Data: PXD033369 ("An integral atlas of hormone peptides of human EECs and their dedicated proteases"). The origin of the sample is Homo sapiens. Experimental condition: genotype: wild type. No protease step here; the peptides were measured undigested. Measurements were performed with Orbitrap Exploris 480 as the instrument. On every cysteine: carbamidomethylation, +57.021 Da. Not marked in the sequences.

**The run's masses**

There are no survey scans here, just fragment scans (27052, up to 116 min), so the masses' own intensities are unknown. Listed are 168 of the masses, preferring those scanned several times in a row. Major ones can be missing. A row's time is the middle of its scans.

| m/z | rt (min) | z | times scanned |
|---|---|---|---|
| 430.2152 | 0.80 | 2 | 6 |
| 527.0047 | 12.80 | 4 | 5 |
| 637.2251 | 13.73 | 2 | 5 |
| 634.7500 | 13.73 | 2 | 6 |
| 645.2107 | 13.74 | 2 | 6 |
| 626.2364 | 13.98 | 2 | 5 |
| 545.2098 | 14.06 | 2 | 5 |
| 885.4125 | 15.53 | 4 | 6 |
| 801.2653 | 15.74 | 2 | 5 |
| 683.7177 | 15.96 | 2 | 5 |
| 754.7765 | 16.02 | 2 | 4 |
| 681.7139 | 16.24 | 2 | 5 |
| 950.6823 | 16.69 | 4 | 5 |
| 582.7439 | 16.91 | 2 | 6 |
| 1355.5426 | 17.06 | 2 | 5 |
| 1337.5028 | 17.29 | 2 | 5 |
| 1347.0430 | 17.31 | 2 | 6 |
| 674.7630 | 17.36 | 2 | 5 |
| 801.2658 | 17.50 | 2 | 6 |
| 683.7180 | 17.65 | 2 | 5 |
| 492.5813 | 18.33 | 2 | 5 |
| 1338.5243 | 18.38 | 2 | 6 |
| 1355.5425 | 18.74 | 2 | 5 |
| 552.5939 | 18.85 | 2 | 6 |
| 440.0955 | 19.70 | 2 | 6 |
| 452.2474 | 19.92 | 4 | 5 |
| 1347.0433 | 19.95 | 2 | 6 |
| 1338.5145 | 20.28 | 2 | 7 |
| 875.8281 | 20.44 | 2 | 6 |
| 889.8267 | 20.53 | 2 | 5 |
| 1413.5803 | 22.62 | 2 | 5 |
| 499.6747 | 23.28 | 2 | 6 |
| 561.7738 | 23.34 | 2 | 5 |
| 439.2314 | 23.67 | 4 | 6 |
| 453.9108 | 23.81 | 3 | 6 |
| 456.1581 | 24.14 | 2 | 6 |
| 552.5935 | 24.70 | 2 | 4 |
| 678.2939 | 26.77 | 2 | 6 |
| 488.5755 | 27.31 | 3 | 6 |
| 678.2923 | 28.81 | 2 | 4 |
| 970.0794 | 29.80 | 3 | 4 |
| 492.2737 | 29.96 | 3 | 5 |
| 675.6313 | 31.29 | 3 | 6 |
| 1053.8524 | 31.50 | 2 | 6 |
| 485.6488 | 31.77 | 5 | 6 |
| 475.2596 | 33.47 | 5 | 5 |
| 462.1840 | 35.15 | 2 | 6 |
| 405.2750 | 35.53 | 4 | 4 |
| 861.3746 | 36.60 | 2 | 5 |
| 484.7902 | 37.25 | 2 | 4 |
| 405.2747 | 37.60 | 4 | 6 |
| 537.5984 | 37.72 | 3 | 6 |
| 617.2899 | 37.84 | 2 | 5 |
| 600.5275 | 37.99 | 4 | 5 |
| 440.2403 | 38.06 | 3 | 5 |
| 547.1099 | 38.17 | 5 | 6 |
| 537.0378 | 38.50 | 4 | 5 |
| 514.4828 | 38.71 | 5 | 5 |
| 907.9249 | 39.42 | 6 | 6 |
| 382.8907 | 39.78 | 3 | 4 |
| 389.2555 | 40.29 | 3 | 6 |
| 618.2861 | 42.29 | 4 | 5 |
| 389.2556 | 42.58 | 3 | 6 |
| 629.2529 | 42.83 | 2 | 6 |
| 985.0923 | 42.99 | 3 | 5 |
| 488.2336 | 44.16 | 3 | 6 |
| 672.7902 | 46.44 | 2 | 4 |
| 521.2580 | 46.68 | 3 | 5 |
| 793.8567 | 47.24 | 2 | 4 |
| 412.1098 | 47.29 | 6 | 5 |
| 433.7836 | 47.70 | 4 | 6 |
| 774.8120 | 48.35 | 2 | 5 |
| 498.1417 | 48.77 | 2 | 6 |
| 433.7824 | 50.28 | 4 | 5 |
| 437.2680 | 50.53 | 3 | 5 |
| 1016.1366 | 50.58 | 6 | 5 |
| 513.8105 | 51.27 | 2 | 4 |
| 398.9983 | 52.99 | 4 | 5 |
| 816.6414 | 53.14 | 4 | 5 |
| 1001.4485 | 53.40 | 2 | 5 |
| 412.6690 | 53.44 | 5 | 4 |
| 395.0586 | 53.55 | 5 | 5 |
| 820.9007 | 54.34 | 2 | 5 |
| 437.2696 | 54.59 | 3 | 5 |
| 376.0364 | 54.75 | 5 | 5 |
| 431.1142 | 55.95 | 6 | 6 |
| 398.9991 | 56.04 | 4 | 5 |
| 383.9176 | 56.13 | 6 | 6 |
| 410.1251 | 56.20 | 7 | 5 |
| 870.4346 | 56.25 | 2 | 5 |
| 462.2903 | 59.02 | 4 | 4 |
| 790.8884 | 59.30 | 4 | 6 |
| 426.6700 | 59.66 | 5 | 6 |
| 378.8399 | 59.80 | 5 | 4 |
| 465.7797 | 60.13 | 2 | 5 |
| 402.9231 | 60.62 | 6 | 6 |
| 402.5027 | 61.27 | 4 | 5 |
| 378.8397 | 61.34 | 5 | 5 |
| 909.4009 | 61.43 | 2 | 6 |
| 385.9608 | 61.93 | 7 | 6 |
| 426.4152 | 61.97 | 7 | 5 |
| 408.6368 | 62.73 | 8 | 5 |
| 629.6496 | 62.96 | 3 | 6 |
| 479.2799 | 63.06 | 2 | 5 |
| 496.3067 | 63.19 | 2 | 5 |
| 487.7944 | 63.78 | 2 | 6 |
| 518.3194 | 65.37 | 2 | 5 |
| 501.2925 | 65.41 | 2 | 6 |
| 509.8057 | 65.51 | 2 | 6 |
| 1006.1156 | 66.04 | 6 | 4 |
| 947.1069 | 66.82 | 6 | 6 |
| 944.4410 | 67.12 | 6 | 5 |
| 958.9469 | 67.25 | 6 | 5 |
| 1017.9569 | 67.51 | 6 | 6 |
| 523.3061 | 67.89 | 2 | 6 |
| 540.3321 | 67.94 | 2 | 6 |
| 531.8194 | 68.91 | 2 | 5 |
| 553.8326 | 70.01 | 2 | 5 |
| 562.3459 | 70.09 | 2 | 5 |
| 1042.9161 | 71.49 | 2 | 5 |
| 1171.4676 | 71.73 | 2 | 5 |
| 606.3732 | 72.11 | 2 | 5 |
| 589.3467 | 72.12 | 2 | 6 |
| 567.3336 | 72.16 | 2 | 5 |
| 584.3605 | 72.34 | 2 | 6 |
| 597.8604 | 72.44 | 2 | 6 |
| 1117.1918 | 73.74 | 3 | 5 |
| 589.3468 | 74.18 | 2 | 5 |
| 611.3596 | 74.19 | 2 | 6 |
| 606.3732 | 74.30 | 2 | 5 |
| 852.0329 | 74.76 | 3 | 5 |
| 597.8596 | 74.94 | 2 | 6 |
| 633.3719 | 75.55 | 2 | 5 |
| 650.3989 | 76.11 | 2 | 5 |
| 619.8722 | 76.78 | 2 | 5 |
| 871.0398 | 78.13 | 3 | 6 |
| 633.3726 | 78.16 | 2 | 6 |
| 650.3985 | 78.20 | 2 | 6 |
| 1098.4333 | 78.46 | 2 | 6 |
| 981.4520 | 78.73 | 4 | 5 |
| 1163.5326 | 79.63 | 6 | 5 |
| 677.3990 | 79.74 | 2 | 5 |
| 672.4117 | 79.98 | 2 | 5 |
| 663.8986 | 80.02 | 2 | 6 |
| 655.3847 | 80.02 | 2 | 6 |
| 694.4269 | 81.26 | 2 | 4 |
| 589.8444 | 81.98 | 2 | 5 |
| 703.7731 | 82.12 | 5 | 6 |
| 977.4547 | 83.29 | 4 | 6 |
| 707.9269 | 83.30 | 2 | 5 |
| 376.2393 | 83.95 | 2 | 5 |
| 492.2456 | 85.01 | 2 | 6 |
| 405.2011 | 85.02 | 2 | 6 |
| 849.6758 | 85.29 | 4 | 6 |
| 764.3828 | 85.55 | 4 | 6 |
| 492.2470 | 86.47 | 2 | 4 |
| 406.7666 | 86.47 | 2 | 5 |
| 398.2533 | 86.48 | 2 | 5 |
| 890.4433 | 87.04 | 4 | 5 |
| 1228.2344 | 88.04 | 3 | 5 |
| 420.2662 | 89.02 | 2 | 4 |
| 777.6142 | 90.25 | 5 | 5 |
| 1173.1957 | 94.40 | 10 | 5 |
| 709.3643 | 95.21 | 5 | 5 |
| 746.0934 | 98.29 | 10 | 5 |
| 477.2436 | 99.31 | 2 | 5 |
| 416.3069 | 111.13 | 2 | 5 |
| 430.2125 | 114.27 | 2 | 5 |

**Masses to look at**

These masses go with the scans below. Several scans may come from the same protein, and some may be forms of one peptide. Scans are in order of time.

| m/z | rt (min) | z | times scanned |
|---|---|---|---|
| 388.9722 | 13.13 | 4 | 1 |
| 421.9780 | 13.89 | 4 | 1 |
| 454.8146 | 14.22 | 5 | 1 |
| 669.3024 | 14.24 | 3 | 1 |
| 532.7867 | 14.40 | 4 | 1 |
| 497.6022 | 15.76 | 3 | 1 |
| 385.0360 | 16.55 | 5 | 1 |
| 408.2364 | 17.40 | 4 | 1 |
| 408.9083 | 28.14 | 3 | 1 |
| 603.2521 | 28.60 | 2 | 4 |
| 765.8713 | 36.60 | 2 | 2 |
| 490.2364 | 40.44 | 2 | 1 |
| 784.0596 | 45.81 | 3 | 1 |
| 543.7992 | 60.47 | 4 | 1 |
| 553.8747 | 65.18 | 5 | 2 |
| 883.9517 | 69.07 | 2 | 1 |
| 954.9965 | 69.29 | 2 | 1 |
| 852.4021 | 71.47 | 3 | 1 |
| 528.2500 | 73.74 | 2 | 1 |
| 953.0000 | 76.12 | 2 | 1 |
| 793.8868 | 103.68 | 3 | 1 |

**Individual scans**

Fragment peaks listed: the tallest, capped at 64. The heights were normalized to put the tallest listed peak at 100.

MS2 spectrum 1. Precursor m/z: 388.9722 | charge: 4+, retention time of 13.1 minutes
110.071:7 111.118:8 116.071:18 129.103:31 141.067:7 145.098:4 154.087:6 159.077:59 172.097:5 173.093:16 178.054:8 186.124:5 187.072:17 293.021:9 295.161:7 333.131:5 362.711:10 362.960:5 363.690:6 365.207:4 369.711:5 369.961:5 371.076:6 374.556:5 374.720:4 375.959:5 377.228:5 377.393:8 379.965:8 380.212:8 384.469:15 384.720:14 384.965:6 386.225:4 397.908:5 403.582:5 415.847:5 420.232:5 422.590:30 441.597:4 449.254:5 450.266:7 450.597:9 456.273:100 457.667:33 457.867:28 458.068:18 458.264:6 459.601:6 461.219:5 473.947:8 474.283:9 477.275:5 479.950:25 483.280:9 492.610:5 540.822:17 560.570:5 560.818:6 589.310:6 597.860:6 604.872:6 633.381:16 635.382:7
Proposed peptide: DATGKLKLHKCKGP [near certain, 99%]
Peak identities:
110.071 7 imm(H)
111.118 8 ?
116.071 18 y1
129.103 31 ?
141.067 7 ?
145.098 4 ?
154.087 6 ?
159.077 59 a2
172.097 5 ?
173.093 16 y2
178.054 8 ?
186.124 5 int. GK
187.072 17 b2
293.021 9 ?
295.161 7 y5++
333.131 5 ?
362.711 10 ?
362.960 5 ?
363.690 6 y6++
365.207 4 ?
369.711 5 ?
369.961 5 ?
371.076 6 ?
374.556 5 ?
374.720 4 ?
375.959 5 ?
377.228 5 ?
377.393 8 ?
379.965 8 ?
380.212 8 ?
384.469 15 prec-H2O++++
384.720 14 prec-H2O++++ 13C
384.965 6 ?
386.225 4 ?
397.908 5 ?
403.582 5 y10+++
415.847 5 ?
420.232 5 y7++
422.590 30 y11+++
441.597 4 ?
449.254 5 ?
450.266 7 ?
450.597 9 ?
456.273 100 y12+++
457.667 33 ?
457.867 28 ?
458.068 18 ?
458.264 6 ?
459.601 6 ?
461.219 5 y4
473.947 8 ?
474.283 9 ?
477.275 5 ?
479.950 25 y13+++
483.280 9 ?
492.610 5 ?
540.822 17 y9++
560.570 5 ?
560.818 6 ?
589.310 6 y5
597.860 6 ?
604.872 6 y10++
633.381 16 y11++
635.382 7 ?

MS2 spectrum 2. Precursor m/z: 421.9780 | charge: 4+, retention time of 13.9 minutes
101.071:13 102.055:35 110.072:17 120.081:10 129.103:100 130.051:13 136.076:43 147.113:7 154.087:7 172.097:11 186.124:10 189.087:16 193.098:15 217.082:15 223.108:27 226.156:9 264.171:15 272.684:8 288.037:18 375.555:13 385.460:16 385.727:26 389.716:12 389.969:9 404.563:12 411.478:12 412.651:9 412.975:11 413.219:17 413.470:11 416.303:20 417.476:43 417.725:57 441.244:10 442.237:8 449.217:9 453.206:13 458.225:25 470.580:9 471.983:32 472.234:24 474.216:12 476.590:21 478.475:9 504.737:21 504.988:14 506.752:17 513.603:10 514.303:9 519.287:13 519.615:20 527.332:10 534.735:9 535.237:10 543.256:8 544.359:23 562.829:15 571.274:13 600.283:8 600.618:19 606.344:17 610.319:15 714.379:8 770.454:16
Proposed peptide: [Acetyl]-SKSESPKEPEQLRK [near certain, 99%]
Peak identities:
101.071 13 imm(Q)
102.055 35 a1
110.072 17 ?
120.081 10 ?
129.103 100 y1-H2O
130.051 13 b1
136.076 43 ?
147.113 7 y1
154.087 7 ?
172.097 11 ?
186.124 10 ?
189.087 16 int. SE-CO
193.098 15 ?
217.082 15 int. SE
223.108 27 ?
226.156 9 int. PK
264.171 15 y4-NH3++
272.684 8 y4++
288.037 18 ?
375.555 13 y9+++
385.460 16 ?
385.727 26 y6++
389.716 12 y13++++
389.969 9 y13++++ 13C
404.563 12 y10+++
411.478 12 ?
412.651 9 ?
412.975 11 ?
413.219 17 ?
413.470 11 ?
416.303 20 y3
417.476 43 prec-H2O++++
417.725 57 prec-NH3++++
441.244 10 y7-H2O++
442.237 8 ?
449.217 9 b8-H2O++
453.206 13 ?
458.225 25 b8++
470.580 9 ?
471.983 32 ?
472.234 24 ?
474.216 12 b4
476.590 21 y12+++
478.475 9 ?
504.737 21 ?
504.988 14 ?
506.752 17 b9++
513.603 10 b13+++
514.303 9 y8++
519.287 13 y13+++
519.615 20 ?
527.332 10 y4-NH3
534.735 9 ?
535.237 10 ?
543.256 8 ?
544.359 23 y4
562.829 15 y9++
571.274 13 b10++
600.283 8 ?
600.618 19 ?
606.344 17 y10++
610.319 15 ?
714.379 8 y12++
770.454 16 y6

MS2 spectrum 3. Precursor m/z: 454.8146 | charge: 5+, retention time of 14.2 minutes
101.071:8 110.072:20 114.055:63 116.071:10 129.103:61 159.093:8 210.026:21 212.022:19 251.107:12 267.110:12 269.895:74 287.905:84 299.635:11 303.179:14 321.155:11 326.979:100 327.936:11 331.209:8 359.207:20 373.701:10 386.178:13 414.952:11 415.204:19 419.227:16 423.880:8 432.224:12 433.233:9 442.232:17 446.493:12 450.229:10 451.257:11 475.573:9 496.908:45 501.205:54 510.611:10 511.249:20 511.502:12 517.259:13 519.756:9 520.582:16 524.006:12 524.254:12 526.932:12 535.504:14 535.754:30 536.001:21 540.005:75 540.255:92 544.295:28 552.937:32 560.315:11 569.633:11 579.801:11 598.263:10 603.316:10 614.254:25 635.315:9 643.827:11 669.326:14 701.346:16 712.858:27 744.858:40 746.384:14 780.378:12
Proposed peptide: [Acetyl]-ADNRDPASDQM[Oxidation]KHWKEQR [near certain, 98%]
Peak identities:
101.071 8 imm(Q)
110.072 20 imm(H)
114.055 63 b1
116.071 10 ?
129.103 61 ?
159.093 8 imm(W)
210.026 21 ?
212.022 19 ?
251.107 12 ?
267.110 12 ?
269.895 74 ?
287.905 84 ?
299.635 11 ?
303.179 14 y2
321.155 11 ?
326.979 100 ?
327.936 11 ?
331.209 8 ?
359.207 20 ?
373.701 10 y5++
386.178 13 int. DNR
414.952 11 ?
415.204 19 ?
419.227 16 ?
423.880 8 ?
432.224 12 y3
433.233 9 y6-H2O++
442.232 17 y6++
446.493 12 ?
450.229 10 ?
451.257 11 ?
475.573 9 ?
496.908 45 y11+++
501.205 54 int. DNRD
510.611 10 ?
511.249 20 ?
511.502 12 ?
517.259 13 ?
519.756 9 ?
520.582 16 y12+++
524.006 12 ?
524.254 12 ?
526.932 12 ?
535.504 14 ?
535.754 30 ?
536.001 21 ?
540.005 75 ?
540.255 92 ?
544.295 28 ?
552.937 32 y13+++
560.315 11 y4
569.633 11 ?
579.801 11 y8++
598.263 10 ?
603.316 10 ?
614.254 25 b5
635.315 9 y9-NH3++
643.827 11 y9++
669.326 14 ?
701.346 16 y10++
712.858 27 y11-CH4SO++
744.858 40 y11++
746.384 14 y5
780.378 12 y12++

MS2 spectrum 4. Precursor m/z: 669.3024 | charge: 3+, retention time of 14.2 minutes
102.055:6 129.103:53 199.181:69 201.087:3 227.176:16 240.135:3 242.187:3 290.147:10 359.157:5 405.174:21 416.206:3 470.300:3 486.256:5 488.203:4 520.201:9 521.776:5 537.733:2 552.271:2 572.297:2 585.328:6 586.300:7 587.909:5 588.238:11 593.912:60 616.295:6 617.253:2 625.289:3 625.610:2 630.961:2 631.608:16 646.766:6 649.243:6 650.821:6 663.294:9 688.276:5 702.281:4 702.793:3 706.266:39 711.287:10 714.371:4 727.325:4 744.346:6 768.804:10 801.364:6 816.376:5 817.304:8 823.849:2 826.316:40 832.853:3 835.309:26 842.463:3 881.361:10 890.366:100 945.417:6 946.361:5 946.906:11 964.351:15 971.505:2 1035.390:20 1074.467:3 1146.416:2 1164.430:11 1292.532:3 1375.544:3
Proposed peptide: LIKDDEKEAEEGEDDRD [near certain, 99%]
Peak identities:
102.055 6 imm(E)
129.103 53 ?
199.181 69 a2
201.087 3 int. EA
227.176 16 b2
240.135 3 ?
242.187 3 int. IK
290.147 10 y2
359.157 5 int. KDD
405.174 21 y3
416.206 3 ?
470.300 3 b4
486.256 5 b8++
488.203 4 int. KDDE
520.201 9 y4
521.776 5 b9++
537.733 2 ?
552.271 2 ?
572.297 2 ?
585.328 6 b5
586.300 7 b10++
587.909 5 ?
588.238 11 ?
593.912 60 y15+++
616.295 6 ?
617.253 2 ?
625.289 3 ?
625.610 2 ?
630.961 2 ?
631.608 16 y16+++
646.766 6 y11++
649.243 6 y5
650.821 6 b11++
663.294 9 prec-H2O+++
688.276 5 ?
702.281 4 y12-H2O++
702.793 3 ?
706.266 39 y6
711.287 10 y12++
714.371 4 b6
727.325 4 ?
744.346 6 ?
768.804 10 y13++
801.364 6 b14++
816.376 5 ?
817.304 8 y7-H2O
823.849 2 ?
826.316 40 y14++
832.853 3 ?
835.309 26 y7
842.463 3 b7
881.361 10 y15-H2O++
890.366 100 y15++
945.417 6 ?
946.361 5 ?
946.906 11 y16++
964.351 15 y8
971.505 2 b8
1035.390 20 y9
1074.467 3 ?
1146.416 2 y10-H2O
1164.430 11 y10
1292.532 3 y11
1375.544 3 ?

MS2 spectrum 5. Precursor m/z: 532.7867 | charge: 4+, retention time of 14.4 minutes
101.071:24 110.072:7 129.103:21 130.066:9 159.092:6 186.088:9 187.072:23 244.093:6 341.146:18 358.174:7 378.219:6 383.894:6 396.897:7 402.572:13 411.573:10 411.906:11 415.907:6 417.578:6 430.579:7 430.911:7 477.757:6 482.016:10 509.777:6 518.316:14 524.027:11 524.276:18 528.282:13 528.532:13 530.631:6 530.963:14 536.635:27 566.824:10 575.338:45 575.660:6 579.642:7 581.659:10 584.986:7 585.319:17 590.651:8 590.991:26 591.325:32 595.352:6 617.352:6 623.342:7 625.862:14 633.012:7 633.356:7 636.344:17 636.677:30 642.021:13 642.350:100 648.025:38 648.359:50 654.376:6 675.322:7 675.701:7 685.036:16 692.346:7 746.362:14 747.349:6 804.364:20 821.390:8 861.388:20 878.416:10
Proposed peptide: KKRPKPGGWNTGGSRYPGQG [near certain, 99%]
Peak identities:
101.071 24 imm(Q)
110.072 7 ?
129.103 21 b2++
130.066 9 ?
159.092 6 imm(W)
186.088 9 y2-H2O
187.072 23 y2-NH3
244.093 6 y3-NH3
341.146 18 y4-NH3
358.174 7 y4
378.219 6 ?
383.894 6 b10+++
396.897 7 ?
402.572 13 ?
411.573 10 ?
411.906 11 ?
415.907 6 ?
417.578 6 b11+++
430.579 7 ?
430.911 7 ?
477.757 6 ?
482.016 10 ?
509.777 6 ?
518.316 14 b9++
524.027 11 ?
524.276 18 ?
528.282 13 prec-H2O++++
528.532 13 prec-NH3++++
530.631 6 ?
530.963 14 ?
536.635 27 b15+++
566.824 10 b10-NH3++
575.338 45 b10++
575.660 6 ?
579.642 7 ?
581.659 10 ?
584.986 7 ?
585.319 17 ?
590.651 8 ?
590.991 26 b16+++
591.325 32 b16+++ 13C
595.352 6 ?
617.352 6 b11-NH3++
623.342 7 b17+++
625.862 14 b11++
633.012 7 ?
633.356 7 ?
636.344 17 ?
636.677 30 ?
642.021 13 ?
642.350 100 b18+++
648.025 38 ?
648.359 50 ?
654.376 6 b12++
675.322 7 ?
675.701 7 ?
685.036 16 b19+++
692.346 7 ?
746.362 14 y7-H2O
747.349 6 y7-NH3
804.364 20 y8-NH3
821.390 8 y8
861.388 20 y9-NH3
878.416 10 y9

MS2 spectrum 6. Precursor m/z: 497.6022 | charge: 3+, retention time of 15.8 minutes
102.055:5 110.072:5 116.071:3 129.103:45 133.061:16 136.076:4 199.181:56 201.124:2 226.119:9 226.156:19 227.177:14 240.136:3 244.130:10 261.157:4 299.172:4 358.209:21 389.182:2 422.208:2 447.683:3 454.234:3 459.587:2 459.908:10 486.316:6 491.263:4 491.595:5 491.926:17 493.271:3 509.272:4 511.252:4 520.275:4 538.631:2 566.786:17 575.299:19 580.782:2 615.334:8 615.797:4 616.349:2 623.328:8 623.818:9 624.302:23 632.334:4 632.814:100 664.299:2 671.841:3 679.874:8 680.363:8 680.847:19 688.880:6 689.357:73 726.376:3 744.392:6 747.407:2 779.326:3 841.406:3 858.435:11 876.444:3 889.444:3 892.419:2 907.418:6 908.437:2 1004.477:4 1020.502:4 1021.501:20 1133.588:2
Proposed peptide: LLDKYNEEKPKN [near certain, 99%]
Peak identities:
102.055 5 imm(E)
110.072 5 ?
116.071 3 ?
129.103 45 ?
133.061 16 y1
136.076 4 imm(Y)
199.181 56 a2
201.124 2 ?
226.119 9 ?
226.156 19 int. KP
227.177 14 b2
240.136 3 ?
244.130 10 y2-NH3
261.157 4 y2
299.172 4 y5-H2O++
358.209 21 y3
389.182 2 ?
422.208 2 ?
447.683 3 ?
454.234 3 ?
459.587 2 ?
459.908 10 y11+++
486.316 6 ?
491.263 4 ?
491.595 5 prec-H2O+++
491.926 17 prec-NH3+++
493.271 3 ?
509.272 4 ?
511.252 4 y8++
520.275 4 int. LDKY
538.631 2 ?
566.786 17 y9-NH3++
575.299 19 y9++
580.782 2 ?
615.334 8 ?
615.797 4 ?
616.349 2 ?
623.328 8 ?
623.818 9 ?
624.302 23 y10-NH3++
632.334 4 ?
632.814 100 y10++
664.299 2 ?
671.841 3 ?
679.874 8 b11++
680.363 8 ?
680.847 19 y11-NH3++
688.880 6 ?
689.357 73 y11++
726.376 3 y6-H2O
744.392 6 y6
747.407 2 b6
779.326 3 ?
841.406 3 y7-NH3
858.435 11 y7
876.444 3 b7
889.444 3 ?
892.419 2 ?
907.418 6 ?
908.437 2 ?
1004.477 4 y8-NH3
1020.502 4 ?
1021.501 20 y8
1133.588 2 b9

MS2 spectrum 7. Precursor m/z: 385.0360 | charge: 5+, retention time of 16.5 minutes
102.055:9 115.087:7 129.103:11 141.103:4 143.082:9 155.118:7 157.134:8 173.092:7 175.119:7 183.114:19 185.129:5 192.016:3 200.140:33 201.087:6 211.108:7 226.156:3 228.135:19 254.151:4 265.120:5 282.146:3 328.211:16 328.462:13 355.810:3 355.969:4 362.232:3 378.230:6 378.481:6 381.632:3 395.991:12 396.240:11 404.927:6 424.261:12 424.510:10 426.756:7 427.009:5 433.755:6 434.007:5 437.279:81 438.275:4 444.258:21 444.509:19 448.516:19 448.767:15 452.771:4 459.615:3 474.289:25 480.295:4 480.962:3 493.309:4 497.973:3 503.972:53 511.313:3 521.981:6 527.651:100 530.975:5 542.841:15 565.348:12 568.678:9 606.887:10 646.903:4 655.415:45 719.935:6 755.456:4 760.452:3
Proposed peptide: INLAAEPKVNRGKAGVKR [near certain, 99%]
Peak identities:
102.055 9 imm(E)
115.087 7 int. AA-CO
129.103 11 ?
141.103 4 ?
143.082 9 int. AA
155.118 7 ?
157.134 8 int. LA-CO
173.092 7 int. AE-CO
175.119 7 y1
183.114 19 ?
185.129 5 int. LA
192.016 3 ?
200.140 33 a2
201.087 6 int. AE
211.108 7 b2-NH3
226.156 3 int. PK
228.135 19 b2
254.151 4 ?
265.120 5 ?
282.146 3 ?
328.211 16 ?
328.462 13 ?
355.810 3 ?
355.969 4 ?
362.232 3 y10+++
378.230 6 ?
378.481 6 ?
381.632 3 prec-NH3^5
395.991 12 ?
396.240 11 ?
404.927 6 y11+++
424.261 12 ?
424.510 10 ?
426.756 7 ?
427.009 5 ?
433.755 6 ?
434.007 5 ?
437.279 81 y12+++
438.275 4 ?
444.258 21 ?
444.509 19 ?
448.516 19 ?
448.767 15 ?
452.771 4 ?
459.615 3 ?
474.289 25 ?
480.295 4 y13+++
480.962 3 ?
493.309 4 y9++
497.973 3 ?
503.972 53 y14+++
511.313 3 ?
521.981 6 ?
527.651 100 y15+++
530.975 5 ?
542.841 15 y10++
565.348 12 y16+++
568.678 9 ?
606.887 10 y11++
646.903 4 y12-NH3++
655.415 45 y12++
719.935 6 y13++
755.456 4 y14++
760.452 3 ?

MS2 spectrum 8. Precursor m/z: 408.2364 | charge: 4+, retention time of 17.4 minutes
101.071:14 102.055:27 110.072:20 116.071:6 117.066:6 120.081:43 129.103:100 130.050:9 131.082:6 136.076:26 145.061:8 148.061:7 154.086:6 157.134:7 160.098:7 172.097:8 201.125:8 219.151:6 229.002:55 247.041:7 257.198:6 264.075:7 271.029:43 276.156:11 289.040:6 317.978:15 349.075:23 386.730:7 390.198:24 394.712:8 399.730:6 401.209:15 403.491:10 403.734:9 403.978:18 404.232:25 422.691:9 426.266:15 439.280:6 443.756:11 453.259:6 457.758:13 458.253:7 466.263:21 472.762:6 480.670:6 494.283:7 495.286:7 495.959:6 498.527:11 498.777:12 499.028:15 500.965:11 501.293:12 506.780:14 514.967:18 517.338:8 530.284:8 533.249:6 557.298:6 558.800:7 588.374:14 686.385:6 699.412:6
Proposed peptide: SGKLKGDDLQAIKKE [near certain, 99%]
Peak identities:
101.071 14 imm(Q)
102.055 27 imm(E)
110.072 20 ?
116.071 6 ?
117.066 6 a2
120.081 43 ?
129.103 100 ?
130.050 9 y1-H2O
131.082 6 ?
136.076 26 ?
145.061 8 b2
148.061 7 y1
154.086 6 ?
157.134 7 ?
160.098 7 ?
172.097 8 ?
201.125 8 ?
219.151 6 ?
229.002 55 ?
247.041 7 ?
257.198 6 ?
264.075 7 ?
271.029 43 ?
276.156 11 y2
289.040 6 ?
317.978 15 ?
349.075 23 ?
386.730 7 ?
390.198 24 ?
394.712 8 ?
399.730 6 ?
401.209 15 b8++
403.491 10 ?
403.734 9 prec-H2O++++
403.978 18 prec-NH3++++
404.232 25 prec-NH3++++ 13C
422.691 9 ?
426.266 15 ?
439.280 6 ?
443.756 11 ?
453.259 6 y12+++
457.758 13 b9++
458.253 7 ?
466.263 21 ?
472.762 6 ?
480.670 6 ?
494.283 7 ?
495.286 7 ?
495.959 6 y13+++
498.527 11 ?
498.777 12 ?
499.028 15 ?
500.965 11 ?
501.293 12 ?
506.780 14 ?
514.967 18 y14+++
517.338 8 y4
530.284 8 y9++
533.249 6 ?
557.298 6 b11++
558.800 7 y10++
588.374 14 y5
686.385 6 b7
699.412 6 y6-NH3

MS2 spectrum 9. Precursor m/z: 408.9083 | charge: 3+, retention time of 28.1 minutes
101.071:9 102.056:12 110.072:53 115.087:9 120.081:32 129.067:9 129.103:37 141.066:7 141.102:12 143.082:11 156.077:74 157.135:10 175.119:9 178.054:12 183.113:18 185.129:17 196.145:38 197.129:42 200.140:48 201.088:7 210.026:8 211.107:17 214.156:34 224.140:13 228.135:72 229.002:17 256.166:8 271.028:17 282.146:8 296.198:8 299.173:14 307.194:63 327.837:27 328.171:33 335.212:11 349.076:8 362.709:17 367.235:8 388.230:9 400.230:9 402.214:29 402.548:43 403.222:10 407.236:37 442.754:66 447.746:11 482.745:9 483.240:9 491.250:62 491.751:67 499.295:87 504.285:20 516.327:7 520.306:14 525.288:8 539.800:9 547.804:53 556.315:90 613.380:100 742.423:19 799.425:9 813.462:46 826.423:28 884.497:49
Relative to scan 7, this peptide measures about 696.44 Da lighter. Shared peaks include that scan's b2 and y1. Moved by the same mass, divided by the ion's charge: scan 7's y12++ to 307.194 (y5++ here), y14++ to 407.236 (y7++ here).
Proposed peptide: INLAAEPKVNR [near certain, 99%]
Peak identities:
101.071 9 ?
102.056 12 imm(E)
110.072 53 ?
115.087 9 int. AA-CO
120.081 32 ?
129.067 9 ?
129.103 37 ?
141.066 7 ?
141.102 12 ?
143.082 11 int. AA
156.077 74 ?
157.135 10 int. LA-CO
175.119 9 y1
178.054 12 ?
183.113 18 ?
185.129 17 int. LA
196.145 38 ?
197.129 42 ?
200.140 48 a2
201.088 7 int. AE
210.026 8 ?
211.107 17 b2-NH3
214.156 34 ?
224.140 13 ?
228.135 72 b2
229.002 17 ?
256.166 8 int. LAA
271.028 17 ?
282.146 8 ?
296.198 8 ?
299.173 14 int. NLA
307.194 63 y5++
327.837 27 ?
328.171 33 ?
335.212 11 ?
349.076 8 ?
362.709 17 y6-H2O++
367.235 8 ?
388.230 9 y3
400.230 9 ?
402.214 29 ?
402.548 43 ?
403.222 10 ?
407.236 37 y7++
442.754 66 y8++
447.746 11 ?
482.745 9 ?
483.240 9 ?
491.250 62 ?
491.751 67 ?
499.295 87 y9++
504.285 20 ?
516.327 7 y4
520.306 14 ?
525.288 8 ?
539.800 9 ?
547.804 53 y10-NH3++
556.315 90 y10++
613.380 100 y5
742.423 19 y6
799.425 9 ?
813.462 46 y7
826.423 28 ?
884.497 49 y8

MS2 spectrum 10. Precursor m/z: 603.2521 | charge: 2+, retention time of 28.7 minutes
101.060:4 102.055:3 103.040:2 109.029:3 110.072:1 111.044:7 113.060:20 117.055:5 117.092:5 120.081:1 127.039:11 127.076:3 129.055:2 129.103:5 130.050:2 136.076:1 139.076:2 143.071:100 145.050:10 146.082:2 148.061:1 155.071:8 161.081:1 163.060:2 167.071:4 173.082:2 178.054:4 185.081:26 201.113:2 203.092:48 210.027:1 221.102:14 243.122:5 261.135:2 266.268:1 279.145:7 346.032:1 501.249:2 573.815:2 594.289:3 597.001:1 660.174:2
Proposed peptide: none found

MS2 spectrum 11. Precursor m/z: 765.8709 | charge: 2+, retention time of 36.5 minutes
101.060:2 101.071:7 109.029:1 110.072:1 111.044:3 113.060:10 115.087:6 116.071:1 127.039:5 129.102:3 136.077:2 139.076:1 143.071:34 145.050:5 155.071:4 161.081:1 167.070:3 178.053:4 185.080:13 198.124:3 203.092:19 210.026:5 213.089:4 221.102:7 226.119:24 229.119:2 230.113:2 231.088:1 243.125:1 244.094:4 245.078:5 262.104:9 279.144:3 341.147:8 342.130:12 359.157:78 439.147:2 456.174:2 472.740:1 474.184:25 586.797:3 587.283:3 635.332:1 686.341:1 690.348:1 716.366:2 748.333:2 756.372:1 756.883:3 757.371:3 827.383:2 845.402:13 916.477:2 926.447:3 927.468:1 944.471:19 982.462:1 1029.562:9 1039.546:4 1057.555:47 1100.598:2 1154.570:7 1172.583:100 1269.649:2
Proposed peptide: ESIRETEVIDPQD [near certain, 99%]
Peak identities:
101.060 2 ?
101.071 7 imm(Q)
109.029 1 ?
110.072 1 ?
111.044 3 ?
113.060 10 ?
115.087 6 ?
116.071 1 ?
127.039 5 ?
129.102 3 ?
136.077 2 ?
139.076 1 ?
143.071 34 ?
145.050 5 ?
155.071 4 ?
161.081 1 ?
167.070 3 ?
178.053 4 ?
185.080 13 ?
198.124 3 int. PQ-CO
203.092 19 ?
210.026 5 ?
213.089 4 int. DP
221.102 7 ?
226.119 24 int. PQ
229.119 2 int. EV
230.113 2 ?
231.088 1 ?
243.125 1 ?
244.094 4 y2-H2O
245.078 5 y2-NH3
262.104 9 y2
279.144 3 ?
341.147 8 y3-H2O
342.130 12 y3-NH3
359.157 78 y3
439.147 2 ?
456.174 2 y4-H2O
472.740 1 b8++
474.184 25 y4
586.797 3 b10++
587.283 3 ?
635.332 1 ?
686.341 1 y6
690.348 1 b12-H2O++
716.366 2 b6
748.333 2 ?
756.372 1 ?
756.883 3 ?
757.371 3 ?
827.383 2 ?
845.402 13 b7
916.477 2 a8
926.447 3 ?
927.468 1 ?
944.471 19 b8
982.462 1 ?
1029.562 9 a9
1039.546 4 b9-H2O
1057.555 47 b9
1100.598 2 ?
1154.570 7 b10-H2O
1172.583 100 b10
1269.649 2 ?

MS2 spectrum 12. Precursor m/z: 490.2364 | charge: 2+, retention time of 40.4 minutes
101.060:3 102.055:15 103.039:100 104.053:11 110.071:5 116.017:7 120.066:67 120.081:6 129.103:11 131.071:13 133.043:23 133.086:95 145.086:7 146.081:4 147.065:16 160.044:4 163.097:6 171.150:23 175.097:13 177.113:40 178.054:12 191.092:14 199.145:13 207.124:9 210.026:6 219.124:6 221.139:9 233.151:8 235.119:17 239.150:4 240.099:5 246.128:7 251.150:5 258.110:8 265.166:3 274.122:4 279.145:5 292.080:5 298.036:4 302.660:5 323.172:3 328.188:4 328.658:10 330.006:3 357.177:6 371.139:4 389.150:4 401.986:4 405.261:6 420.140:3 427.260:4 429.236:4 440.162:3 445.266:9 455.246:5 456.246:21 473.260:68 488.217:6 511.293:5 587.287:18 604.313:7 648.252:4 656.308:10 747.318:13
Proposed peptide: VVEQMCIT [near certain, 99%]
Peak identities:
101.060 3 ?
102.055 15 y1-H2O
103.039 100 ?
104.053 11 imm(M)
110.071 5 ?
116.017 7 ?
120.066 67 y1
120.081 6 ?
129.103 11 ?
131.071 13 ?
133.043 23 imm(C(cam))
133.086 95 ?
145.086 7 ?
146.081 4 ?
147.065 16 ?
160.044 4 ?
163.097 6 ?
171.150 23 a2
175.097 13 ?
177.113 40 ?
178.054 12 ?
191.092 14 ?
199.145 13 b2
207.124 9 ?
210.026 6 ?
219.124 6 ?
221.139 9 ?
233.151 8 y2
235.119 17 ?
239.150 4 ?
240.099 5 ?
246.128 7 ?
251.150 5 ?
258.110 8 ?
265.166 3 ?
274.122 4 ?
279.145 5 ?
292.080 5 ?
298.036 4 ?
302.660 5 ?
323.172 3 ?
328.188 4 b3
328.658 10 ?
330.006 3 ?
357.177 6 int. VEQ
371.139 4 int. EQM-H2O
389.150 4 int. EQM
401.986 4 ?
405.261 6 ?
420.140 3 int. QMC
427.260 4 ?
429.236 4 ?
440.162 3 ?
445.266 9 ?
455.246 5 ?
456.246 21 b4
473.260 68 ?
488.217 6 int. VEQM
511.293 5 ?
587.287 18 b5
604.313 7 ?
648.252 4 ?
656.308 10 ?
747.318 13 b6

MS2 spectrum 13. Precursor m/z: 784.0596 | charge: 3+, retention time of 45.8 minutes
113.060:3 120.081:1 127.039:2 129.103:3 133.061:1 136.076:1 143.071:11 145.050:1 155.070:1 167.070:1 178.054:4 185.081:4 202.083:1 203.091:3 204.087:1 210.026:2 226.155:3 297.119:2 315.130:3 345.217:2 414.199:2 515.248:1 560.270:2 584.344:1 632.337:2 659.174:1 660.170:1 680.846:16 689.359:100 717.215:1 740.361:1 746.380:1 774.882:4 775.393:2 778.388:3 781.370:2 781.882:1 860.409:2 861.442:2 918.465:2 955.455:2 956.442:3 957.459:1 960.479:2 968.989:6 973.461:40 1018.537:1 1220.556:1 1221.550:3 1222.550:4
Proposed peptide: [Acetyl]-ASNVTNKTDPRSMNSRVFIGN [very likely, 90%]
Peak identities:
113.060 3 ?
120.081 1 imm(F)
127.039 2 ?
129.103 3 ?
133.061 1 y1
136.076 1 ?
143.071 11 ?
145.050 1 ?
155.070 1 ?
167.070 1 ?
178.054 4 ?
185.081 4 ?
202.083 1 int. SN
203.091 3 ?
204.087 1 ?
210.026 2 ?
226.155 3 ?
297.119 2 b3-H2O
315.130 3 b3
345.217 2 ?
414.199 2 b4
515.248 1 b5
560.270 2 ?
584.344 1 ?
632.337 2 ?
659.174 1 ?
660.170 1 ?
680.846 16 y12-NH3++
689.359 100 y12++
717.215 1 ?
740.361 1 b7-NH3
746.380 1 y20+++
774.882 4 ?
775.393 2 ?
778.388 3 prec-NH3+++
781.370 2 ?
781.882 1 ?
860.409 2 ?
861.442 2 y15++
918.465 2 y16++
955.455 2 b9-H2O
956.442 3 b9-NH3
957.459 1 ?
960.479 2 y17-NH3++
968.989 6 y17++
973.461 40 b9
1018.537 1 ?
1220.556 1 ?
1221.550 3 ?
1222.550 4 ?

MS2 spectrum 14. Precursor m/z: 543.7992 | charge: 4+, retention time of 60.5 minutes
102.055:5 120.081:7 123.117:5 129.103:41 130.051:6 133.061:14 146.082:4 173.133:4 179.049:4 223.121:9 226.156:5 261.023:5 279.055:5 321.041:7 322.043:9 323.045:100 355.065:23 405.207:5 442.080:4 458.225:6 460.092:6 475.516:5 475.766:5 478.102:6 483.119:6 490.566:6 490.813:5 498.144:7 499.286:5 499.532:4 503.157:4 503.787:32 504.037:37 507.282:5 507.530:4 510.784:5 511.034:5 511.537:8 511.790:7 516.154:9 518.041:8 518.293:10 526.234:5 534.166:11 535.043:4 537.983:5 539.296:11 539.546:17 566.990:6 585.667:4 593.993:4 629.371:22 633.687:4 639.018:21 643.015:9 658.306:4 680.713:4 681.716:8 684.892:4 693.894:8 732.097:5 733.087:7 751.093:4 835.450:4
Relative to scan 2, the neutral mass is about 487.28 Da heavier. Recurring here: that scan's b1 and b8++. Shifted by that mass, divided by the ion's charge: scan 2's y6++ to 629.371 (y11++ here), y9+++ to 537.983 (y14+++ here), y10+++ to 566.990 (y15+++ here), y12+++ to 639.018 (y17+++ here), y13+++ to 681.716 (y18+++ here).
Proposed peptide: [Acetyl]-SKSESPKEPEQLRKLFIGG [near certain, 99%]
Peak identities:
102.055 5 a1
120.081 7 imm(F)
123.117 5 ?
129.103 41 ?
130.051 6 b1
133.061 14 y2
146.082 4 ?
173.133 4 ?
179.049 4 ?
223.121 9 ?
226.156 5 ?
261.023 5 ?
279.055 5 ?
321.041 7 ?
322.043 9 ?
323.045 100 ?
355.065 23 ?
405.207 5 ?
442.080 4 ?
458.225 6 b8++
460.092 6 ?
475.516 5 ?
475.766 5 ?
478.102 6 ?
483.119 6 ?
490.566 6 ?
490.813 5 ?
498.144 7 ?
499.286 5 ?
499.532 4 ?
503.157 4 ?
503.787 32 ?
504.037 37 ?
507.282 5 ?
507.530 4 ?
510.784 5 ?
511.034 5 ?
511.537 8 y18++++
511.790 7 y18++++ 13C
516.154 9 ?
518.041 8 ?
518.293 10 ?
526.234 5 ?
534.166 11 ?
535.043 4 ?
537.983 5 y14+++
539.296 11 prec-H2O++++
539.546 17 prec-NH3++++
566.990 6 y15+++
585.667 4 ?
593.993 4 b15+++
629.371 22 y11++
633.687 4 ?
639.018 21 y17+++
643.015 9 b16+++
658.306 4 b6
680.713 4 b17+++
681.716 8 y18+++
684.892 4 y12-H2O++
693.894 8 y12++
732.097 5 ?
733.087 7 ?
751.093 4 ?
835.450 4 ?

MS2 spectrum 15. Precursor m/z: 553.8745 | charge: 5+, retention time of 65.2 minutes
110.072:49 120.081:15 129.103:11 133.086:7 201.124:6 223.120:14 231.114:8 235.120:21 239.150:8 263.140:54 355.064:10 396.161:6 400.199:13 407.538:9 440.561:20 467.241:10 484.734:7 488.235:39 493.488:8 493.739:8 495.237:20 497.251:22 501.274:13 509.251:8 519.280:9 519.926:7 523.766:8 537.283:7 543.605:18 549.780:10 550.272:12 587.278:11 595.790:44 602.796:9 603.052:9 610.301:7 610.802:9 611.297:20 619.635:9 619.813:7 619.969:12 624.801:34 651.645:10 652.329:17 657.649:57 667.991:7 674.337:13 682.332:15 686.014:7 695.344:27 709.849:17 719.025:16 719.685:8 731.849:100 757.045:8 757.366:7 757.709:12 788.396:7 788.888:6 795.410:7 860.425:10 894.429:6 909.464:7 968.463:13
Proposed peptide: [Gln->pyro-Glu]-QFVHPEHRSFVDLSGHNLANPHPF [near certain, 99%]
Peak identities:
110.072 49 imm(H)
120.081 15 imm(F)
129.103 11 ?
133.086 7 ?
201.124 6 int. LS
223.120 14 ?
231.114 8 a2
235.120 21 int. HP
239.150 8 ?
263.140 54 y2
355.064 10 ?
396.161 6 int. SGHN
400.199 13 y3
407.538 9 ?
440.561 20 ?
467.241 10 a4
484.734 7 ?
488.235 39 b12+++
493.488 8 ?
493.739 8 ?
495.237 20 b4
497.251 22 y4
501.274 13 ?
509.251 8 ?
519.280 9 ?
519.926 7 ?
523.766 8 y9++
537.283 7 ?
543.605 18 ?
549.780 10 ?
550.272 12 prec-H2O^5
587.278 11 y11-NH3++
595.790 44 y11++
602.796 9 ?
603.052 9 ?
610.301 7 ?
610.802 9 ?
611.297 20 y5
619.635 9 b16+++
619.813 7 ?
619.969 12 b16+++ 13C
624.801 34 b10++
651.645 10 ?
652.329 17 y12++
657.649 57 b17+++
667.991 7 ?
674.337 13 b11++
682.332 15 y6
686.014 7 ?
695.344 27 b18+++
709.849 17 y13++
719.025 16 b19+++
719.685 8 ?
731.849 100 b12++
757.045 8 b20+++
757.366 7 ?
757.709 12 y20+++
788.396 7 b13++
788.888 6 ?
795.410 7 y7
860.425 10 b15++
894.429 6 ?
909.464 7 y8
968.463 13 ?

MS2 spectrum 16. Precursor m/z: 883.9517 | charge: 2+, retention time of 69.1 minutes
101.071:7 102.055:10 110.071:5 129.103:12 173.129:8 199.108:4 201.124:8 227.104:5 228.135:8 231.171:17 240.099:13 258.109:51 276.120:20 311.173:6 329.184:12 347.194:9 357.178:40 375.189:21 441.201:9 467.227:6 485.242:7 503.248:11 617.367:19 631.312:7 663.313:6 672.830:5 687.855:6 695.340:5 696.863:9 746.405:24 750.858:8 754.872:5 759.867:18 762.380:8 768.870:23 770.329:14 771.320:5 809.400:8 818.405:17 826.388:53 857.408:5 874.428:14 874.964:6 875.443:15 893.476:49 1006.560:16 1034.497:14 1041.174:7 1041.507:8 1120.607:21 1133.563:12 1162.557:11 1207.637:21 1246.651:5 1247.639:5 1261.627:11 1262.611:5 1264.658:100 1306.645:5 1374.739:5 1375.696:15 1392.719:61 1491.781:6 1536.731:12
Proposed peptide: SSTVQGSNIFERTEVL [near certain, 99%]
Peak identities:
101.071 7 imm(Q)
102.055 10 imm(E)
110.071 5 ?
129.103 12 ?
173.129 8 int. TV-CO
199.108 4 ?
201.124 8 int. TV
227.104 5 ?
228.135 8 int. VQ
231.171 17 y2
240.099 13 ?
258.109 51 b3-H2O
276.120 20 b3
311.173 6 int. TVQ-H2O
329.184 12 int. TVQ
347.194 9 a4
357.178 40 b4-H2O
375.189 21 b4
441.201 9 ?
467.227 6 ?
485.242 7 b5-H2O
503.248 11 b5
617.367 19 y5
631.312 7 ?
663.313 6 ?
672.830 5 ?
687.855 6 y12-H2O++
695.340 5 b13-H2O++
696.863 9 y12++
746.405 24 y6
750.858 8 ?
754.872 5 ?
759.867 18 b14-H2O++
762.380 8 ?
768.870 23 b14++
770.329 14 ?
771.320 5 ?
809.400 8 b15-H2O++
818.405 17 b15++
826.388 53 ?
857.408 5 b9-NH3
874.428 14 b9
874.964 6 ?
875.443 15 prec-NH3++
893.476 49 y7
1006.560 16 y8
1034.497 14 ?
1041.174 7 ?
1041.507 8 ?
1120.607 21 y9
1133.563 12 ?
1162.557 11 ?
1207.637 21 y10
1246.651 5 y11-H2O
1247.639 5 y11-NH3
1261.627 11 ?
1262.611 5 ?
1264.658 100 y11
1306.645 5 b12
1374.739 5 ?
1375.696 15 y12-NH3
1392.719 61 y12
1491.781 6 y13
1536.731 12 b14

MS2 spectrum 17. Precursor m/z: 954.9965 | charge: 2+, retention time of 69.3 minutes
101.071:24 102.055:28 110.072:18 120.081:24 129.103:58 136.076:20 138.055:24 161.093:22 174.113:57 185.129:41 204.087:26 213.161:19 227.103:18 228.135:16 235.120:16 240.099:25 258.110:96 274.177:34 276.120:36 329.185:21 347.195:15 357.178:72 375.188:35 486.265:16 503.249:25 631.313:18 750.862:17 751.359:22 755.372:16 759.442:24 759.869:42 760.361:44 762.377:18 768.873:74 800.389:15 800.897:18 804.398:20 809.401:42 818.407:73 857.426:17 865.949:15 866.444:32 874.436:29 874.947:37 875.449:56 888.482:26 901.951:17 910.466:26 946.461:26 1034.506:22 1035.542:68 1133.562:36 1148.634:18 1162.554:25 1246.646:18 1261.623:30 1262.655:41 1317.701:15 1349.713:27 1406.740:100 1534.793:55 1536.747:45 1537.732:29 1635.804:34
Against scan 16, the neutral mass is about 142.09 Da heavier. The peaks in common include scan 16's b3, b4, b5, b9, b14, b14++ and b15++. Moved by the same mass: scan 16's y5 to 759.442 (y7 here), y6 to 888.482 (y8 here), y7 to 1035.542 (y9 here), y8 to 1148.634 (y10 here), y10 to 1349.713 (y12 here).
Proposed peptide: SSTVQGSNIFERTEVLAA [very likely, 90%]
Peak identities:
101.071 24 imm(Q)
102.055 28 imm(E)
110.072 18 ?
120.081 24 imm(F)
129.103 58 ?
136.076 20 ?
138.055 24 ?
161.093 22 y2
174.113 57 ?
185.129 41 int. LA
204.087 26 ?
213.161 19 int. VL
227.103 18 ?
228.135 16 int. VQ
235.120 16 ?
240.099 25 ?
258.110 96 b3-H2O
274.177 34 y3
276.120 36 b3
329.185 21 int. TVQ
347.195 15 a4
357.178 72 b4-H2O
375.188 35 b4
486.265 16 ?
503.249 25 b5
631.313 18 ?
750.862 17 ?
751.359 22 ?
755.372 16 ?
759.442 24 y7
759.869 42 b14-H2O++
760.361 44 b14-NH3++
762.377 18 ?
768.873 74 b14++
800.389 15 ?
800.897 18 ?
804.398 20 ?
809.401 42 b15-H2O++
818.407 73 b15++
857.426 17 ?
865.949 15 b16-H2O++
866.444 32 b16-NH3++
874.436 29 b9
874.947 37 b16++
875.449 56 b16++ 13C
888.482 26 y8
901.951 17 b17-NH3++
910.466 26 b17++
946.461 26 ?
1034.506 22 ?
1035.542 68 y9
1133.562 36 ?
1148.634 18 y10
1162.554 25 ?
1246.646 18 ?
1261.623 30 ?
1262.655 41 ?
1317.701 15 ?
1349.713 27 y12
1406.740 100 y13
1534.793 55 y14
1536.747 45 b14
1537.732 29 ?
1635.804 34 b15

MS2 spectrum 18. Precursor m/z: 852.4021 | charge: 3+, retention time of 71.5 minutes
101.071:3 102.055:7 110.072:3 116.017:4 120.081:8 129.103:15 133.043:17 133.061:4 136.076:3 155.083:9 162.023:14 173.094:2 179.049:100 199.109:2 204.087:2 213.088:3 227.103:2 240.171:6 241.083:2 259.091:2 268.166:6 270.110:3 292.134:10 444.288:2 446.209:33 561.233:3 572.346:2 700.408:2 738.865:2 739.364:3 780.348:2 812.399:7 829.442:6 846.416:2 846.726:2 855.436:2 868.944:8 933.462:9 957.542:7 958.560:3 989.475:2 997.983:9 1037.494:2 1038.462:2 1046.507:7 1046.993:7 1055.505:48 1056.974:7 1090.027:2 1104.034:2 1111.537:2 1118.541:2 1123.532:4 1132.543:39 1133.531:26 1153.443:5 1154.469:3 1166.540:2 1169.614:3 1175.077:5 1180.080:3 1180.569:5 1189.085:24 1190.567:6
Proposed peptide: KTTLQQEKPDFCFLEEDPGIC [near certain, 99%]
Peak identities:
101.071 3 imm(Q)
102.055 7 imm(E)
110.072 3 ?
116.017 4 ?
120.081 8 imm(F)
129.103 15 ?
133.043 17 imm(C(cam))
133.061 4 ?
136.076 3 ?
155.083 9 int. PG
162.023 14 ?
173.094 2 ?
179.049 100 y1
199.109 2 ?
204.087 2 ?
213.088 3 int. PD
227.103 2 ?
240.171 6 ?
241.083 2 int. EE-H2O
259.091 2 int. EE
268.166 6 int. PGI
270.110 3 int. DPG
292.134 10 y2
444.288 2 b4
446.209 33 y4
561.233 3 y5
572.346 2 b5
700.408 2 b6
738.865 2 b12++
739.364 3 b12++ 13C
780.348 2 ?
812.399 7 b13++
829.442 6 b7
846.416 2 ?
846.726 2 prec-NH3+++
855.436 2 ?
868.944 8 b14++
933.462 9 b15++
957.542 7 b8
958.560 3 ?
989.475 2 b16-NH3++
997.983 9 b16++
1037.494 2 ?
1038.462 2 ?
1046.507 7 b17-H2O++
1046.993 7 b17-NH3++
1055.505 48 b17++
1056.974 7 ?
1090.027 2 ?
1104.034 2 b18++
1111.537 2 ?
1118.541 2 ?
1123.532 4 b19-H2O++
1132.543 39 b19++
1133.531 26 ?
1153.443 5 ?
1154.469 3 ?
1166.540 2 ?
1169.614 3 b10
1175.077 5 ?
1180.080 3 b20-H2O++
1180.569 5 b20-NH3++
1189.085 24 b20++
1190.567 6 ?

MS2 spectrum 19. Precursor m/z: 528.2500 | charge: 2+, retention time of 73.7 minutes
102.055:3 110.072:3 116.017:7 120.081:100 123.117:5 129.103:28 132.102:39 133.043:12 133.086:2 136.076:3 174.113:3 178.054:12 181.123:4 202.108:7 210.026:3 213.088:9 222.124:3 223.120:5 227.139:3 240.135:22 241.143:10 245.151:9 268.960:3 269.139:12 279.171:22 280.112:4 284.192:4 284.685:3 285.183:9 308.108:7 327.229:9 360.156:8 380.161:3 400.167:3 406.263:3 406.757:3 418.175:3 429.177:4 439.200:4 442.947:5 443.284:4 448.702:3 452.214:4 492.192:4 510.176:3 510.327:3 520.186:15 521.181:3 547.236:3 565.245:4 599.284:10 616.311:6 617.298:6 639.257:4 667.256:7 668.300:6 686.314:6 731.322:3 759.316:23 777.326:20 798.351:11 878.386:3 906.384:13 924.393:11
Proposed peptide: EKPDFCFL [near certain, 99%]
Peak identities:
102.055 3 a1
110.072 3 ?
116.017 7 ?
120.081 100 imm(F)
123.117 5 ?
129.103 28 ?
132.102 39 y1
133.043 12 imm(C(cam))
133.086 2 ?
136.076 3 ?
174.113 3 ?
178.054 12 ?
181.123 4 ?
202.108 7 ?
210.026 3 ?
213.088 9 int. PD
222.124 3 ?
223.120 5 ?
227.139 3 ?
240.135 22 b2-H2O
241.143 10 ?
245.151 9 ?
268.960 3 ?
269.139 12 ?
279.171 22 y2
280.112 4 int. FC-CO
284.192 4 ?
284.685 3 ?
285.183 9 ?
308.108 7 int. FC
327.229 9 ?
360.156 8 int. PDF
380.161 3 b6-H2O++
400.167 3 ?
406.263 3 ?
406.757 3 ?
418.175 3 ?
429.177 4 ?
439.200 4 y3
442.947 5 ?
443.284 4 ?
448.702 3 ?
452.214 4 b4-H2O
492.192 4 ?
510.176 3 ?
510.327 3 ?
520.186 15 int. PDFC
521.181 3 ?
547.236 3 ?
565.245 4 ?
599.284 10 b5-H2O
616.311 6 ?
617.298 6 b5
639.257 4 ?
667.256 7 int. PDFCF
668.300 6 ?
686.314 6 ?
731.322 3 ?
759.316 23 b6-H2O
777.326 20 b6
798.351 11 y6
878.386 3 ?
906.384 13 b7-H2O
924.393 11 b7

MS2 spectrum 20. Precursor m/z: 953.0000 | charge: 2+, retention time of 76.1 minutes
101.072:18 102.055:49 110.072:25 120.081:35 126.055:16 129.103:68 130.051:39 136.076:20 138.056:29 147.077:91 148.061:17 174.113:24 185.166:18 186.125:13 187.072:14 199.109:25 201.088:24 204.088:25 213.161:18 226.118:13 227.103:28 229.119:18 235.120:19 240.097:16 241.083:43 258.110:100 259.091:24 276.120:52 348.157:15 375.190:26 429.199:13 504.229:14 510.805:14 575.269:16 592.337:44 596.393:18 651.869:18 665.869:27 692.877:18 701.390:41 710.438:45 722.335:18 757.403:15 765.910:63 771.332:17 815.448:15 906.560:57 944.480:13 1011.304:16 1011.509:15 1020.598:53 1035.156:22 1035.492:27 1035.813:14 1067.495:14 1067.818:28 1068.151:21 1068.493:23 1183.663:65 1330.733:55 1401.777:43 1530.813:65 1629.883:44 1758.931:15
Proposed peptide: LVLNRNPVNYFAEVEQ [near certain, 99%]
Peak identities:
101.072 18 imm(Q)
102.055 49 imm(E)
110.072 25 ?
120.081 35 imm(F)
126.055 16 ?
129.103 68 ?
130.051 39 y1-NH3
136.076 20 imm(Y)
138.056 29 ?
147.077 91 y1
148.061 17 ?
174.113 24 ?
185.166 18 a2
186.125 13 ?
187.072 14 ?
199.109 25 ?
201.088 24 int. AE
204.088 25 ?
213.161 18 b2
226.118 13 ?
227.103 28 ?
229.119 18 int. EV
235.120 19 ?
240.097 16 ?
241.083 43 ?
258.110 100 y2-H2O
259.091 24 y2-NH3
276.120 52 y2
348.157 15 int. FAE
375.190 26 y3
429.199 13 int. AEVE
504.229 14 y4
510.805 14 b9++
575.269 16 y5
592.337 44 b10++
596.393 18 b5
651.869 18 ?
665.869 27 b11++
692.877 18 b12-NH3++
701.390 41 b12++
710.438 45 b6
722.335 18 y6
757.403 15 b13-NH3++
765.910 63 b13++
771.332 17 ?
815.448 15 b14++
906.560 57 b8
944.480 13 prec-NH3++
1011.304 16 ?
1011.509 15 ?
1020.598 53 b9
1035.156 22 ?
1035.492 27 ?
1035.813 14 ?
1067.495 14 ?
1067.818 28 ?
1068.151 21 ?
1068.493 23 ?
1183.663 65 b10
1330.733 55 b11
1401.777 43 b12
1530.813 65 b13
1629.883 44 b14
1758.931 15 b15

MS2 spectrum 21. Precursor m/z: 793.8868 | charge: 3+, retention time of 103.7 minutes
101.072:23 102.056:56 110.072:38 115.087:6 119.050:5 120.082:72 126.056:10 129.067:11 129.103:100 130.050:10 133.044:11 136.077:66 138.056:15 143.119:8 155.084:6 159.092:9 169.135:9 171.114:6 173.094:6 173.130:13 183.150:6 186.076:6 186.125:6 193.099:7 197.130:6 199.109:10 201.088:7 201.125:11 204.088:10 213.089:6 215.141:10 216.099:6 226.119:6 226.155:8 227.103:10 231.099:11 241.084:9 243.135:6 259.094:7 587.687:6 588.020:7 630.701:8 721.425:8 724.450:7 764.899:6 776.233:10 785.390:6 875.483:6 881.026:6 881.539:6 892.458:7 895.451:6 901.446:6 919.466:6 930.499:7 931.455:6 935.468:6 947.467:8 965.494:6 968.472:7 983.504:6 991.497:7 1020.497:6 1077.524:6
Proposed peptide: none found

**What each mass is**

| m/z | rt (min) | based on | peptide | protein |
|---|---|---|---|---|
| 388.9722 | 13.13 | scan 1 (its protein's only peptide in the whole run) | DATGKLKLHKCKGP | SULF2 (rests on one peptide) |
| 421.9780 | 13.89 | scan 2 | [Acetyl]-SKSESPKEPEQLRK | HNRNPA1 (or a close relative) |
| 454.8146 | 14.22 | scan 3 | [Acetyl]-ADNRDPASDQM[Oxidation]KHWKEQR | CAT of Bos taurus, a contaminant |
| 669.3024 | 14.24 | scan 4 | LIKDDEKEAEEGEDDRD | HNRNPC (or a close relative) |
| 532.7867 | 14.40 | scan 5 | KKRPKPGGWNTGGSRYPGQG | PRNP |
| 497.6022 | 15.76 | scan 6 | LLDKYNEEKPKN | CAT of Bos taurus, a contaminant |
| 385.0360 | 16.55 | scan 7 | INLAAEPKVNRGKAGVKR | HNRNPC |
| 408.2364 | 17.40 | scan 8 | SGKLKGDDLQAIKKE | HNRNPC |
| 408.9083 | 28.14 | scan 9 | INLAAEPKVNR | HNRNPC (or a close relative) |
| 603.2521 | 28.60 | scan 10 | not assigned | - |
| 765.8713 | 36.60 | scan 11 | ESIRETEVIDPQD | SDC4 |
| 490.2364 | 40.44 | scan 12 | VVEQMCIT | PRNP |
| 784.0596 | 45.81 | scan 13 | [Acetyl]-ASNVTNKTDPRSMNSRVFIGN | HNRNPC |
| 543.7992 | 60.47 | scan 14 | [Acetyl]-SKSESPKEPEQLRKLFIGG | HNRNPA1 (or a close relative) |
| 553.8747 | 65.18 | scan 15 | [Gln->pyro-Glu]-QFVHPEHRSFVDLSGHNLANPHPF | CLSTN1 |
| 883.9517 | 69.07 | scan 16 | SSTVQGSNIFERTEVL | SDC4 |
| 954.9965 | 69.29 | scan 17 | SSTVQGSNIFERTEVLAA | SDC4 |
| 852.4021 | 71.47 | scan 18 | KTTLQQEKPDFCFLEEDPGIC | TFPI |
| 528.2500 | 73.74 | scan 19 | EKPDFCFL | TFPI |
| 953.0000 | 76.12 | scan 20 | LVLNRNPVNYFAEVEQ | CAT of Bos taurus, a contaminant |
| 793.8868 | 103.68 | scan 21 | not assigned | - |

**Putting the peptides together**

- Scans 2 and 14: 2 peptides of Heterogeneous nuclear ribonucleoprotein A1 (HNRNPA1, P09651). These scans cover residues 2-20 of its 372 residues. Each could also come from a close relative.
- Scans 3, 6 and 20: 3 peptides of Catalase (CAT, P00432, Bos taurus), a common contaminant. These scans cover residues 2-19, 316-331 and 496-507 of its 527 residues.
- Scans 4, 7, 8, 9 and 13: 5 peptides of Heterogeneous nuclear ribonucleoproteins C1/C2 (HNRNPC, P07910). These scans cover residues 2-22, 82-99, 185-199 and 282-298 of its 306 residues. 2 of the peptides could also come from a close relative.
- Scans 5 and 12: 2 peptides of Major prion protein (PRNP, P04156). These scans cover residues 23-42 and 209-216 of its 253 residues.
- Scans 11, 16 and 17: 3 peptides of Syndecan-4 (SDC4, P31431). These scans cover residues 19-31 and 132-149 of its 198 residues.
- Scans 18 and 19: 2 peptides of Tissue factor pathway inhibitor (TFPI, P10646). These scans cover residues 114-134 of its 304 residues.